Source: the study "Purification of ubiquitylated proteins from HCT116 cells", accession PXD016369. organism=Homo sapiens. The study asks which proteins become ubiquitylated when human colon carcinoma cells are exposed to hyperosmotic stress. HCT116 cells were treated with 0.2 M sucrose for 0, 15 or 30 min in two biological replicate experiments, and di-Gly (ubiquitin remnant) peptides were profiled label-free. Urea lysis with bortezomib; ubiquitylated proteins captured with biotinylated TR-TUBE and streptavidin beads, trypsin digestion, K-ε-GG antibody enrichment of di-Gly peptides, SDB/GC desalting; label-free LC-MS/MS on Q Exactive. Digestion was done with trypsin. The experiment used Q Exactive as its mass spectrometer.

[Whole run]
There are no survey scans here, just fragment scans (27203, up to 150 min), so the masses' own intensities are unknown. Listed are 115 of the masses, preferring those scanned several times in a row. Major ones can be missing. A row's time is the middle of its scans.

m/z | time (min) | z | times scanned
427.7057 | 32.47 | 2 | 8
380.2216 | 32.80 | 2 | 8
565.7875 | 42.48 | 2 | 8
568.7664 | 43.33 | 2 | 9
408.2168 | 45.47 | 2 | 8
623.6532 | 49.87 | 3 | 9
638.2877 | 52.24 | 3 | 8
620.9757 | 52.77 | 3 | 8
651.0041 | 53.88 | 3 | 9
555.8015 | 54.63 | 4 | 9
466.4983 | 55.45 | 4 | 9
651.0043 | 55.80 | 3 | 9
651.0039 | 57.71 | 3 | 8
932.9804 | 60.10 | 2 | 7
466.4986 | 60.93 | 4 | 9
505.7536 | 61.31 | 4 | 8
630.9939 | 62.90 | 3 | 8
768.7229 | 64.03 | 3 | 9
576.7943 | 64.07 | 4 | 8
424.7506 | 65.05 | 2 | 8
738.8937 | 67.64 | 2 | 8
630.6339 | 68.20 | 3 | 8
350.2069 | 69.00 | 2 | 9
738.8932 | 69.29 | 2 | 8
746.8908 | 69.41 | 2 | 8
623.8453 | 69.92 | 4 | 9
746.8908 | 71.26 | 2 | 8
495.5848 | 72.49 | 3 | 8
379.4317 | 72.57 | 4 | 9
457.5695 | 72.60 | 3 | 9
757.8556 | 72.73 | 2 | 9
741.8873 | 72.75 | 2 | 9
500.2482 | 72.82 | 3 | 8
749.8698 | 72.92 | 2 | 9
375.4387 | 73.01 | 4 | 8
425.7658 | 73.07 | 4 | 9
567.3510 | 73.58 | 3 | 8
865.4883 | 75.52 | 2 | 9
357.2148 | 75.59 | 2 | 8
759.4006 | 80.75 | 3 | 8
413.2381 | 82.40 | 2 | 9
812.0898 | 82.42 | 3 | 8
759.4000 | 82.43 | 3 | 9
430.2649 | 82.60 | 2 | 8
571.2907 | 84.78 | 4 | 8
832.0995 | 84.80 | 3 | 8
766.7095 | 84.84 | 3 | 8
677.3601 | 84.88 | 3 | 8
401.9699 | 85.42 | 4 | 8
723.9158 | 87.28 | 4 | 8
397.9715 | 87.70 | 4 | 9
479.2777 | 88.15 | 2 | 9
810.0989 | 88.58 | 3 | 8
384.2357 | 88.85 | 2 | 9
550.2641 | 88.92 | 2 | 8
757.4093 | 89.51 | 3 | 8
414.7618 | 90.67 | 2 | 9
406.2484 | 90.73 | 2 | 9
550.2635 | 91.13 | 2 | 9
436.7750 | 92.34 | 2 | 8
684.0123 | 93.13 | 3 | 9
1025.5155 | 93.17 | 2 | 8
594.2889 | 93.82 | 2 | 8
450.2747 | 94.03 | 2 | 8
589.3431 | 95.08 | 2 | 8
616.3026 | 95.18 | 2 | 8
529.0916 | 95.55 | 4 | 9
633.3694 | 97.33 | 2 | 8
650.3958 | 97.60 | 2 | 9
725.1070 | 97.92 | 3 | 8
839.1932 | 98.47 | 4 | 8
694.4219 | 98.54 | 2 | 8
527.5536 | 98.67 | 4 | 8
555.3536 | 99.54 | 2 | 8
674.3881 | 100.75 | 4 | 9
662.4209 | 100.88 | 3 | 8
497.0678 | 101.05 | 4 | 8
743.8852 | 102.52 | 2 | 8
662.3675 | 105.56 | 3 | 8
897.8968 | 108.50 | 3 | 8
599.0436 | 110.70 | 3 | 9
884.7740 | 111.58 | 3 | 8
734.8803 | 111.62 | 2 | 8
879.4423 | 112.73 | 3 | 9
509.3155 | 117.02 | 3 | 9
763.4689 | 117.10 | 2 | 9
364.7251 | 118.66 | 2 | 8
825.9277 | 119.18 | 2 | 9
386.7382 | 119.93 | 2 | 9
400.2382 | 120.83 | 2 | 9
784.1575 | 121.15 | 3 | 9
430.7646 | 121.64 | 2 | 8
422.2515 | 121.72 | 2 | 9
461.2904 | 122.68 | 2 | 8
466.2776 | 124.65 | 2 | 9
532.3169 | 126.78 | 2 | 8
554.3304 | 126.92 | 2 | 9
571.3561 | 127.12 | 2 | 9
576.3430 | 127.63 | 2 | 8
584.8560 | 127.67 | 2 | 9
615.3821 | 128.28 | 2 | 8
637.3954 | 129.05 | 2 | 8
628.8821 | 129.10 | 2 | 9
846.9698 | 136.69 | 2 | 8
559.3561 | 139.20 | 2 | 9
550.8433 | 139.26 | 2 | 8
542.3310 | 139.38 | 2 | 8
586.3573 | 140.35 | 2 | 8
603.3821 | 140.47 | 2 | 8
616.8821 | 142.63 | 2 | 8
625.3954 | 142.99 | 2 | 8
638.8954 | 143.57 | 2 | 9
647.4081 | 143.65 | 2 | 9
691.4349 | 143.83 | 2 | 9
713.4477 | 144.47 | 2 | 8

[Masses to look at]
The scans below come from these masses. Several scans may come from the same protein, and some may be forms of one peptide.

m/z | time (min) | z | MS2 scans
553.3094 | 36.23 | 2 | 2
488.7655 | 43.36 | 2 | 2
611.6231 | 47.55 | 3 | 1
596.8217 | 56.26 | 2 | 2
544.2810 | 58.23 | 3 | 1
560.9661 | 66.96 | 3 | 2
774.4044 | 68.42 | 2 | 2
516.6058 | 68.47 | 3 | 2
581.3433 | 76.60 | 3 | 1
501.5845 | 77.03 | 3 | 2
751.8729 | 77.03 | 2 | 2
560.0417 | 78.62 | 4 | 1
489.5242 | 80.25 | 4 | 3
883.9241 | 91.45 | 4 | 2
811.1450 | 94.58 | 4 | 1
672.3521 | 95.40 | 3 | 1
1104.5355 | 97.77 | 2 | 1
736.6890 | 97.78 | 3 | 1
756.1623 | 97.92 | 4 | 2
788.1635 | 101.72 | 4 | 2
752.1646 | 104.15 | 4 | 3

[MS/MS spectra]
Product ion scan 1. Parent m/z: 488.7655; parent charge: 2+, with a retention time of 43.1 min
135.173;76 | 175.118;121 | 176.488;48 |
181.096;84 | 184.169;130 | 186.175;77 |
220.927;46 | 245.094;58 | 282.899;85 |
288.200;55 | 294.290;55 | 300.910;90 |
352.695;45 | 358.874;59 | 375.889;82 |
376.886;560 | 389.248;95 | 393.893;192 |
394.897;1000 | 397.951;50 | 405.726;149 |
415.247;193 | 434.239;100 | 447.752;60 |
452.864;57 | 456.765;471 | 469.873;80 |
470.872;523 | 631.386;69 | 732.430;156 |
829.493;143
Labelled peaks: y1 175.12, b2-CH4SO 181.10, b2 245.09, y2 288.20, y3 389.25, y6 2+ 415.25, parent-CH4SO 2+ 456.77, y4 631.39, y5 732.43, y6 829.49
Hits: {"M(ox)PTK(gg)TLR": 0.99}

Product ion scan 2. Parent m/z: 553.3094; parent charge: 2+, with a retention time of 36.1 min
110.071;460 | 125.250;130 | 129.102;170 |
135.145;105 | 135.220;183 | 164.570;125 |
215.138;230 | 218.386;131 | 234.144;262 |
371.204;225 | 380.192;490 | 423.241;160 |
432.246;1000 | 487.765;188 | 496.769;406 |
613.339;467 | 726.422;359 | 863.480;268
Labelled peaks: immonium H 110.07, y1-H2O 129.10, a2 215.14, y2 234.14, y3 371.20, b3 380.19, y6-H2O 2+ 423.24, y6 2+ 432.25, y7-H2O 2+ 487.77, y7 2+ 496.77, y4 613.34, y5 726.42, y6 863.48
Hits: {"IEHIK(gg)HSK": 0.99}

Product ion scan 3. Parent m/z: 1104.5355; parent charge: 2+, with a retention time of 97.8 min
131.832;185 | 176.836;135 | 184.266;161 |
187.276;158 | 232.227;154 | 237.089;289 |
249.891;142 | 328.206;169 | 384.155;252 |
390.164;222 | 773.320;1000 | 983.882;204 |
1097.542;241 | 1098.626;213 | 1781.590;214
Labelled peaks: y2 237.09, y3 384.16, internal PYE 390.16, y6 773.32
Hits: {"TNGK(gg)EPELLEPIPYEFM(ox)A": 0.60}

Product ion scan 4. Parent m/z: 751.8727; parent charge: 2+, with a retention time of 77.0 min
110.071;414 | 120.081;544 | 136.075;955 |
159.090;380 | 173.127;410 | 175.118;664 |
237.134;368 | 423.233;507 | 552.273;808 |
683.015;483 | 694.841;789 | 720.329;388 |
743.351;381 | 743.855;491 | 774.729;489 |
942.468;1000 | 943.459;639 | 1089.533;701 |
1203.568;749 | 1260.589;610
Labelled peaks: immonium F 120.08, immonium Y 136.08, y1 175.12, y3 423.23, y4 552.27, parent-NH3 2+ 743.35, parent-NH3 2+ iso1 743.86, y7 942.47, y8 1089.53, y9 1203.57, y10 1260.59
Hits: {"K(gg)GNFNYIEFTR": 0.99}

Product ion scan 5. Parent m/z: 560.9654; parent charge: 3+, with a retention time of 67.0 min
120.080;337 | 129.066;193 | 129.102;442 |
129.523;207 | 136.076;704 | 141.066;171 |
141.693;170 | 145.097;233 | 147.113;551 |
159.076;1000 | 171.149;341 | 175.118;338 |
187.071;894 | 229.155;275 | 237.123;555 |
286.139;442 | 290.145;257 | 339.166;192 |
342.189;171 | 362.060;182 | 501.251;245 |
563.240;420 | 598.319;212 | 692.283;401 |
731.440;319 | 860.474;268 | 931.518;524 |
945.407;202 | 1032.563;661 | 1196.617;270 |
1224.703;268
Labelled peaks: y1-H2O 129.10, immonium Y 136.08, y1 147.11, a2 159.08, b2 187.07, y2-NH3 229.16, b3 286.14, y10 2+ 598.32, y6 731.44, y7 860.47, y8 931.52, y9 1032.56
Hits: {"DAVVTYTAESK(gg)GVVK": 0.99}

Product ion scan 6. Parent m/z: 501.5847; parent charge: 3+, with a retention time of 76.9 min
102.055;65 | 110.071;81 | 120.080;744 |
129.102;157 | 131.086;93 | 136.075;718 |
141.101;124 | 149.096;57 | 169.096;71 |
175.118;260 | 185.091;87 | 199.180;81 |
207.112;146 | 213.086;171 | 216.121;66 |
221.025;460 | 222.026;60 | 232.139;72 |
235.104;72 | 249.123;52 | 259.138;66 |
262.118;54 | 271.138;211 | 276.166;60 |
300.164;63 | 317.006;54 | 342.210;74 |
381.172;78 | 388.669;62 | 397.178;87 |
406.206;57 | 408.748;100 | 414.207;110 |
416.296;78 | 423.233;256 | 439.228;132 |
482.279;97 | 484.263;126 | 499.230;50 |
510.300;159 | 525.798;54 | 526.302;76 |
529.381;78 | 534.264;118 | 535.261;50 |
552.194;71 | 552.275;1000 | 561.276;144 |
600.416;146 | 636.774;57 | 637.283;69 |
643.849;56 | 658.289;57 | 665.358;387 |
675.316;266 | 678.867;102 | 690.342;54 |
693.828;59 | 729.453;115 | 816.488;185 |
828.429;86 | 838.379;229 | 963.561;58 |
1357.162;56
Same neutral mass as scan 4, at another charge and at about the same time. Shared peaks include that scan's y1, y3 and y4.
Labelled peaks: immonium E 102.06, immonium F 120.08, immonium Y 136.08, y1 175.12, internal FT 249.12, y2-NH3 259.14, internal NF 262.12, y2 276.17, b2 300.16, b3-NH3 397.18, y3-NH3 406.21, b3 414.21, y3 423.23, y4-H2O 534.26, y4 552.28, b4 561.28, b5-NH3 658.29, y5 665.36, b5 675.32, y6 828.43, b6 838.38
Hits: {"K(gg)GNFNYIEFTR": 0.99}

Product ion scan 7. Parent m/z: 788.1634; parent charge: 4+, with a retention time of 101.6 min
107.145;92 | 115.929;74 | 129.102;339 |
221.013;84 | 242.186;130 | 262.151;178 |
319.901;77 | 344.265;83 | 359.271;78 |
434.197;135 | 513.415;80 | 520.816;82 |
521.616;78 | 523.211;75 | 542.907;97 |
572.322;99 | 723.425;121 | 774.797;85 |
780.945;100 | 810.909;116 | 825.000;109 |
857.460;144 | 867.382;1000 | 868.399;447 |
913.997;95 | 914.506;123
Labelled peaks: b2 242.19, y2 262.15, y7 2+ 434.20, y4-NH3 523.21, b15 2+ 857.46, y7 867.38, b16 2+ 914.00, b16 2+ iso1 914.51
Hits: {"LKPGDLVGVNK(gg)DSYLILETLPTEYDSR": 0.55}

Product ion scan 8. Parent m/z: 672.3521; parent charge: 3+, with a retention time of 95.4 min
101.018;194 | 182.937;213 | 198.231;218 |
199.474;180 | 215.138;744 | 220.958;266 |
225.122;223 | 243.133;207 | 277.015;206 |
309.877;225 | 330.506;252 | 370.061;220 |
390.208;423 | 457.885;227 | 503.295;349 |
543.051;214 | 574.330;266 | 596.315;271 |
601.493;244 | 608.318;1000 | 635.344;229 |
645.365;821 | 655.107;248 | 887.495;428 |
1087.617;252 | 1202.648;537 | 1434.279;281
Labelled peaks: a2 215.14, b2-H2O 225.12, b2 243.13, y3 390.21, y4 503.30, y5 574.33, y6 645.37, y7 887.50, y9 1087.62, y10 1202.65
Hits: {"ELGLDEGVDSLK(gg)AAIQSR": 0.90}

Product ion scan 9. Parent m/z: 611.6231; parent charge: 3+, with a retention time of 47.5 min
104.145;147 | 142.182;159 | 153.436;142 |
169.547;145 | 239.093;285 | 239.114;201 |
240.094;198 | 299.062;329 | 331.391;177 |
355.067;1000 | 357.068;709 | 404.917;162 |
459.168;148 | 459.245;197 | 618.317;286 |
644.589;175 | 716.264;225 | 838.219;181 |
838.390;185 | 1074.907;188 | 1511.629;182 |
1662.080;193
Labelled peaks: b2 239.11, y8 2+ 459.25, y6 618.32, b7 716.26, b14-NH3 1511.63
Hits: {"THTM(ox)GGDLSGK(gg)AQNASK": 0.90}

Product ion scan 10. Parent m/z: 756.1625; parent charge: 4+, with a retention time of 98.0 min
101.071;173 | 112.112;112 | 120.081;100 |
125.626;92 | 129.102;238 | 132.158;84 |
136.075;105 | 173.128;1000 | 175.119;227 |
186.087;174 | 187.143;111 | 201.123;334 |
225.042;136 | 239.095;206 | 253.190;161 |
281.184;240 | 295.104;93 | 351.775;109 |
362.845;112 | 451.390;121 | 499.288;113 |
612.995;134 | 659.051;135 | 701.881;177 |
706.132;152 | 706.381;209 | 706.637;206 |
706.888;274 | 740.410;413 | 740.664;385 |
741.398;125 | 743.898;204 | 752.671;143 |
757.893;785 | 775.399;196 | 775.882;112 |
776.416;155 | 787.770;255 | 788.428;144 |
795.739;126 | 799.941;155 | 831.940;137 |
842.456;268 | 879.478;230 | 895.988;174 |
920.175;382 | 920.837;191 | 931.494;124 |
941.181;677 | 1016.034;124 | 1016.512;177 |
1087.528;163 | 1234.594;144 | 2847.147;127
Labelled peaks: immonium Q 101.07, immonium F 120.08, immonium Y 136.08, a2 173.13, y1 175.12, b2 201.12, b5 499.29, y12 2+ 701.88, y24 4+ 706.13, y24 4+ iso1 706.38, y24 4+ iso2 706.64, y24 4+ iso3 706.89, y13 2+ 775.40, y14-CH4SO 2+ 799.94, y14 2+ 831.94, y22 3+ 879.48, y15 2+ 895.99, y24 3+ 941.18
Hits: {"TVGQLYKEQLAKLM(ox)ATLRNTNPNFVR": 0.90}

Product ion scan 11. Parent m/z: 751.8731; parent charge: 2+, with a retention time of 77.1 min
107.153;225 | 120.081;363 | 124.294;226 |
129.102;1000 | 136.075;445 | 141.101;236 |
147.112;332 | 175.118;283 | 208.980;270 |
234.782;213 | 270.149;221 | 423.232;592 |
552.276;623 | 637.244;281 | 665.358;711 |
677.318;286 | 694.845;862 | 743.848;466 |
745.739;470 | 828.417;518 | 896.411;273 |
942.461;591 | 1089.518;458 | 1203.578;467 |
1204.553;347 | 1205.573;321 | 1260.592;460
The same neutral mass as scan 6, at another charge and at about the same time. Shared peaks include scan 6's y1, y3, y4, y5 and y6.
Labelled peaks: immonium F 120.08, immonium Y 136.08, y1 175.12, y3 423.23, y4 552.28, y5 665.36, y6 828.42, y7 942.46, y8 1089.52, y9 1203.58, y10 1260.59
Hits: {"K(gg)GNFNYIEFTR": 0.99}

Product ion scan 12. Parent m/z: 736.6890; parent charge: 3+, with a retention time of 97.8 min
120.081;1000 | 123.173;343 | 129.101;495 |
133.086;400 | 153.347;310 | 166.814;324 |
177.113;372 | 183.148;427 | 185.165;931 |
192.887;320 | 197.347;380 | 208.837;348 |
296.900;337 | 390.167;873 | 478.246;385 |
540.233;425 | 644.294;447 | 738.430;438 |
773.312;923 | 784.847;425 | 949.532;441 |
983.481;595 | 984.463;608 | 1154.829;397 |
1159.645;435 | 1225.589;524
Labelled peaks: immonium F 120.08, internal PYE 390.17, b5 644.29, y6 773.31, b8 983.48, b10 1225.59
Hits: {"TNGK(gg)EPELLEPIPYEFM(ox)A": 0.60}

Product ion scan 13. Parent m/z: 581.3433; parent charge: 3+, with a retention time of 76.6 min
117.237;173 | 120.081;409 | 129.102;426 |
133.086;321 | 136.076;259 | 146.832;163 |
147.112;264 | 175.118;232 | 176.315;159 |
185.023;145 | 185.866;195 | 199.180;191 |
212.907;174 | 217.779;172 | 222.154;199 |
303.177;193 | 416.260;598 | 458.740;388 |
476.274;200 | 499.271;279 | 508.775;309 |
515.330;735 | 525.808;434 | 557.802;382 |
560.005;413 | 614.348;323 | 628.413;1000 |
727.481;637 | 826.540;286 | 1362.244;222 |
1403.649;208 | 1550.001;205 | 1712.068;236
Labelled peaks: immonium F 120.08, y1 175.12, y3 303.18, y5 515.33, y6 628.41, y7 727.48
Hits: {"IEDGVLQFLVLLVAGR": 0.85}

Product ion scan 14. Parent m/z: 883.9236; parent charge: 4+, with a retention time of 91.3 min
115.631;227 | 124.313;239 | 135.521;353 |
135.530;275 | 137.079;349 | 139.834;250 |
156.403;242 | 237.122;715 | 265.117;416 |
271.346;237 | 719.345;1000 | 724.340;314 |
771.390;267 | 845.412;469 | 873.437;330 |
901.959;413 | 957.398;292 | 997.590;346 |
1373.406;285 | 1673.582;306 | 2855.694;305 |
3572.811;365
Labelled peaks: a2 237.12, b2 265.12, y6 719.35, y12 2+ 724.34, y19 3+ 771.39, y13 2+ 845.41, y14 2+ 901.96
Hits: {"TYVDPHTYEDPNQAVLK(gg)FTTEIHPSC(cam)VTR": 0.60}

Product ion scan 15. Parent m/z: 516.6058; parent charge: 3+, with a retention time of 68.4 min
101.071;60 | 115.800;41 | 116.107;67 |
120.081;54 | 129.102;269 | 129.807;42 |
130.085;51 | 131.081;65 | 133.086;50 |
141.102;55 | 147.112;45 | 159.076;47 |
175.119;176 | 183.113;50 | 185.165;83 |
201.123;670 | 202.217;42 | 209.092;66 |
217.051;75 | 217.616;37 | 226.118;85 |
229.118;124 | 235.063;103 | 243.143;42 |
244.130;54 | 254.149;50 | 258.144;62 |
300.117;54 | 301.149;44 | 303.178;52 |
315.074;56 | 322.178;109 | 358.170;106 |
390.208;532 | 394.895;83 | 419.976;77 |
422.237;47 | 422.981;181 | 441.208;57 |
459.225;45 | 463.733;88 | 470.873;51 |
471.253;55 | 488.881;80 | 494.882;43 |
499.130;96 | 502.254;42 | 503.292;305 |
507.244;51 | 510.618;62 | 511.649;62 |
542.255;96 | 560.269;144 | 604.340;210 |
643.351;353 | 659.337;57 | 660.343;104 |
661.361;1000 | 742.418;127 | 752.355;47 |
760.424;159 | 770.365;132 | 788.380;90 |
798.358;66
Labelled peaks: immonium Q 101.07, internal GT-CO 131.08, internal GT 159.08, y1 175.12, a2 201.12, b2 229.12, y4-H2O 2+ 243.14, internal TVG 258.14, y2 303.18, y6-H2O 2+ 322.18, internal K(gg)D 358.17, y3 390.21, y8-H2O 2+ 422.24, b8-H2O 2+ 463.73, b3 471.25, y4 503.29, internal K(gg)DTT 560.27, y5 604.34, y6-H2O 643.35, y11 2+ 660.34, y6 661.36, y7-H2O 742.42, y7 760.42, b6-H2O 770.37, b6 788.38
Hits: {"DIK(gg)DTTVGTLSQR": 0.99}

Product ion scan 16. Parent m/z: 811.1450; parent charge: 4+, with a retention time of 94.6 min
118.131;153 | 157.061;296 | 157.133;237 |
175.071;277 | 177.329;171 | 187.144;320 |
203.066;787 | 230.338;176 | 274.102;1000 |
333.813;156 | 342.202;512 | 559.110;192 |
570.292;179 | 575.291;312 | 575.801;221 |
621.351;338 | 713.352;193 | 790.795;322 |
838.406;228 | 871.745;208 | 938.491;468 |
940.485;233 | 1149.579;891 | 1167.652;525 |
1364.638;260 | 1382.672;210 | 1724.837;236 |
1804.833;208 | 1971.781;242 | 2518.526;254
Labelled peaks: a2 175.07, b2 203.07, b3 274.10, y10 2+ 575.29, y5 621.35, y8 938.49, y10 1149.58
Hits: {"SDALETLGFLNHYQM(ox)K(gg)NPNGPYPYTLK": 0.60}

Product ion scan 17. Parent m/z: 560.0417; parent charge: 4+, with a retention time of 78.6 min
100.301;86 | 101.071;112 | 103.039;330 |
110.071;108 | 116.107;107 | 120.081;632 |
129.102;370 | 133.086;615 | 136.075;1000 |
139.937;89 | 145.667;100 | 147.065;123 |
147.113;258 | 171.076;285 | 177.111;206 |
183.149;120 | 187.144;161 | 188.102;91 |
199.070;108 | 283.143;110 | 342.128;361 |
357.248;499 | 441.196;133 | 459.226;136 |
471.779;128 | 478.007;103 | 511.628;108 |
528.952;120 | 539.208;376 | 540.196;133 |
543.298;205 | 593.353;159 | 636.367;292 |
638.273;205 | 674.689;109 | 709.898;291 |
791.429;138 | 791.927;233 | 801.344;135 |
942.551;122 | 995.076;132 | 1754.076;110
Labelled peaks: a1 101.07, immonium F 120.08, y1-H2O 129.10, immonium Y 136.08, y1 147.11, a2 188.10, b2-NH3 199.07, internal PED 342.13, y3 357.25, internal PEDV 441.20, y8 2+ 471.78, b5-H2O 539.21, b5-NH3 540.20, y10 2+ 636.37, b6-H2O 638.27, y16 3+ 674.69, y11 2+ 709.90, y12 2+ 791.43, y12 2+ iso1 791.93, b7-H2O 801.34, y8 942.55
Hits: {"QSPEDVYFSK(gg)SEQLKPLK": 0.90}

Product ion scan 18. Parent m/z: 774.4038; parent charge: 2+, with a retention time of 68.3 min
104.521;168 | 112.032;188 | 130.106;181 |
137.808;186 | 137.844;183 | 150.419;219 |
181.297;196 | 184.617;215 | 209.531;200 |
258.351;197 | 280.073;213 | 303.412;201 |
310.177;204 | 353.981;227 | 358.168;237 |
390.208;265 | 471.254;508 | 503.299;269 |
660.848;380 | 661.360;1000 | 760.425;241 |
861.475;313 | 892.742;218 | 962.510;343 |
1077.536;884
The same neutral mass as scan 15, in a different charge state and at about the same time. The peaks in common include that scan's b3, y3, y4, y6 and y7.
Labelled peaks: internal K(gg)D 358.17, y3 390.21, b3 471.25, y4 503.30, y6 661.36, y7 760.43, y8 861.48, y9 962.51, y10 1077.54
Hits: {"DIK(gg)DTTVGTLSQR": 0.99}

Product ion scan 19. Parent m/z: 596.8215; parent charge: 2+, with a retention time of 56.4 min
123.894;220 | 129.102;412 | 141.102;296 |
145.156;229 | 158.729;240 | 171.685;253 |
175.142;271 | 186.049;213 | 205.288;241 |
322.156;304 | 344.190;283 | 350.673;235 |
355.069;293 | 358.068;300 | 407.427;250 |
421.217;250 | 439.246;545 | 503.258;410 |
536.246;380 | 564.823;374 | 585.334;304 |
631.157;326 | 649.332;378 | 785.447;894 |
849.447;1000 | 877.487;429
Labelled peaks: y2 322.16, b2 344.19, y3 421.22, y4 536.25, parent-CH4SO 2+ 564.82, y5-CH4SO 585.33, y5 649.33, y7-CH4SO 785.45, y7 849.45
Hits: {"K(gg)TTVLDVM(ox)R": 0.99}

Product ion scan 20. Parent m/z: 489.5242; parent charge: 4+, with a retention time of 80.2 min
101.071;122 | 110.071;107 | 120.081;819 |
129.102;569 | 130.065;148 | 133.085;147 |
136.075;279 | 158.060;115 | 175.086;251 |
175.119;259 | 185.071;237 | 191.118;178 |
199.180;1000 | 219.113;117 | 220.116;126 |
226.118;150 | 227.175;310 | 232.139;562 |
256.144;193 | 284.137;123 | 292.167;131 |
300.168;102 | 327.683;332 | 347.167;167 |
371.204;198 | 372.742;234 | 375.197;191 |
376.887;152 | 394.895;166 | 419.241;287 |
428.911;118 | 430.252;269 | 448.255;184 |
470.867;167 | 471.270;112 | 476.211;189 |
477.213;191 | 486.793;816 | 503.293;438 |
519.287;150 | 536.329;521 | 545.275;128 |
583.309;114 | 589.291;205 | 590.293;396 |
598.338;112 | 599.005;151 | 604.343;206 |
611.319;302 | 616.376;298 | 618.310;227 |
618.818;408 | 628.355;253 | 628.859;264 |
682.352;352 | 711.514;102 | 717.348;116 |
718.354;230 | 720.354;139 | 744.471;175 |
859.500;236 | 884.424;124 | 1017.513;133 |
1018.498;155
Labelled peaks: no assignments
Hits: none found

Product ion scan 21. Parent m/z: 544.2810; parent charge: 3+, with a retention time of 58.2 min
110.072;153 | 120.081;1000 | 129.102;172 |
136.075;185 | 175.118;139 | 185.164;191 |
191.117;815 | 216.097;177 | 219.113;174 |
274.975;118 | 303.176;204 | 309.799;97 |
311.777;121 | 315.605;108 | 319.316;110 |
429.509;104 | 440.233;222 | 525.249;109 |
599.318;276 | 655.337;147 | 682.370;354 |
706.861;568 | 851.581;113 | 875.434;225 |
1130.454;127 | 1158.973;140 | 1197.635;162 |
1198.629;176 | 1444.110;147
Labelled peaks: immonium H 110.07, immonium F 120.08, y1 175.12, a2 191.12, internal SQ 216.10, b2 219.11, y2 303.18, y3 440.23, y9 2+ 599.32, y4 682.37, y11 2+ 706.86, y9 1197.64, y9 iso1 1198.63
Hits: {"AFSQSSDLIK(gg)HQR": 0.99}

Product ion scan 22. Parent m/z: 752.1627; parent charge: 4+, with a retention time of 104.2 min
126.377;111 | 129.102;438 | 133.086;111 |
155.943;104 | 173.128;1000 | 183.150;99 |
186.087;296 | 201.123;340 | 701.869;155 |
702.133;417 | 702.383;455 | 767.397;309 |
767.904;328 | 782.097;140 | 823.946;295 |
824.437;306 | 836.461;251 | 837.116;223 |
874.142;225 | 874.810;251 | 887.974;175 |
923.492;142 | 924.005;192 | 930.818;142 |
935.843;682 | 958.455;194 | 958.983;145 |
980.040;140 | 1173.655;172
Compared with scan 10, the neutral mass is about 16.00 Da lighter. The peaks in common include scan 10's b2 and y12 2+. Moved by the same mass, divided by the ion's charge: scan 10's y13 2+ to 767.40, y14 2+ to 823.95, y15 2+ to 887.97, y22 3+ to 874.14, y24 3+ to 935.84.
Labelled peaks: a2 173.13, internal GQ 186.09, b2 201.12, y12 2+ 701.87, y24 4+ 702.13, y24 4+ iso1 702.38, y13 2+ 767.40, y13 2+ iso1 767.90, y20 3+ 782.10, y14 2+ 823.95, b22 3+ 824.44, y21 3+ 836.46, y22 3+ 874.14, y15 2+ 887.97, y16 2+ 923.49, y24 3+ 935.84, y17 2+ 980.04
Hits: {"TVGQLYKEQLAKLMATLRNTNPNFVR": 0.90}

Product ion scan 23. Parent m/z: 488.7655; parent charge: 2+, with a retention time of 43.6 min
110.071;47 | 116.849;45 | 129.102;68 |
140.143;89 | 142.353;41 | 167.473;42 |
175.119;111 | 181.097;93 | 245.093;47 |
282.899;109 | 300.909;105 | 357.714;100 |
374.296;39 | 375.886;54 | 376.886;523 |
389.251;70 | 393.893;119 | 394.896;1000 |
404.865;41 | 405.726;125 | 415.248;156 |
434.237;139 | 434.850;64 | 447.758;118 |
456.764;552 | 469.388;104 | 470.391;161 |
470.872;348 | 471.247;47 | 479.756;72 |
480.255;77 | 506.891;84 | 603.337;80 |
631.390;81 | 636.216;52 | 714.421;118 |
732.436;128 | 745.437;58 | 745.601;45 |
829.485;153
The same precursor as scan 1 and at about the same time. Recurring here: scan 1's b2, y1, y3, y4, y5, y6 and y6 2+.
Labelled peaks: y1 175.12, b2-CH4SO 181.10, b2 245.09, y5-H2O 2+ 357.71, y3 389.25, y6 2+ 415.25, parent-CH4SO 2+ 456.76, parent-H2O 2+ 479.76, parent-NH3 2+ 480.26, y4 631.39, y5-H2O 714.42, y5 732.44, y6 829.49
Hits: {"M(ox)PTK(gg)TLR": 0.99}

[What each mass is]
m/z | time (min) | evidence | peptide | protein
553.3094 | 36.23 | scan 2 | IEHIK(gg)HSK | RPL21
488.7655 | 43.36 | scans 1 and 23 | M(ox)PTK(gg)TLR | RPS20
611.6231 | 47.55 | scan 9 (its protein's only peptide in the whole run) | THTM(ox)GGDLSGK(gg)AQNASK | KIF2C (rests on one peptide)
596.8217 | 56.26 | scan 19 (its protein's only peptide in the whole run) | K(gg)TTVLDVM(ox)R | TUBG2 (or a close relative) (rests on one peptide)
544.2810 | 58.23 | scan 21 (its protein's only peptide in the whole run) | AFSQSSDLIK(gg)HQR | ZNF768 (rests on one peptide)
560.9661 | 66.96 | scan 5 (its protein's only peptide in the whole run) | DAVVTYTAESK(gg)GVVK | SLC12A2 (rests on one peptide)
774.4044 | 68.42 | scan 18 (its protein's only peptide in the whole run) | DIK(gg)DTTVGTLSQR | PSMD7 (rests on one peptide)
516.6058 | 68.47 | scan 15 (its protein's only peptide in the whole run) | DIK(gg)DTTVGTLSQR | PSMD7 (rests on one peptide)
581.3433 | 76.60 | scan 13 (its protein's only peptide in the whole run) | IEDGVLQFLVLLVAGR | COL6A3 (rests on one peptide)
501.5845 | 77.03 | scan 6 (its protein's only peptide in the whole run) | K(gg)GNFNYIEFTR | MYL12A (or a close relative) (rests on one peptide)
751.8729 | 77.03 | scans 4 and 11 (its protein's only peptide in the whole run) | K(gg)GNFNYIEFTR | MYL12A (or a close relative) (rests on one peptide)
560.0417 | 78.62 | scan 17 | QSPEDVYFSK(gg)SEQLKPLK | EPHA2
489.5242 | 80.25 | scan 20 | unknown | -
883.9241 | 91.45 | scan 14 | TYVDPHTYEDPNQAVLK(gg)FTTEIHPSC(cam)VTR (uncertain) | EPHA2, if the peptide is right
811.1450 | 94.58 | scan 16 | SDALETLGFLNHYQM(ox)K(gg)NPNGPYPYTLK (uncertain) | HNRNPL, if the peptide is right
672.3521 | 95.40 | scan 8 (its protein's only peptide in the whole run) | ELGLDEGVDSLK(gg)AAIQSR | DNAJC9 (rests on one peptide)
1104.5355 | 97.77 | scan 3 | TNGK(gg)EPELLEPIPYEFM(ox)A (uncertain) | RPL21, if the peptide is right
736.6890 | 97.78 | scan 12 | TNGK(gg)EPELLEPIPYEFM(ox)A (uncertain) | RPL21, if the peptide is right
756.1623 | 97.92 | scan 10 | TVGQLYKEQLAKLM(ox)ATLRNTNPNFVR | MYH9
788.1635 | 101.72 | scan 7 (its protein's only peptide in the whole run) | LKPGDLVGVNK(gg)DSYLILETLPTEYDSR (uncertain) | PSMC3, if the peptide is right (rests on one peptide)
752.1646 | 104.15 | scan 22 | TVGQLYKEQLAKLMATLRNTNPNFVR | MYH9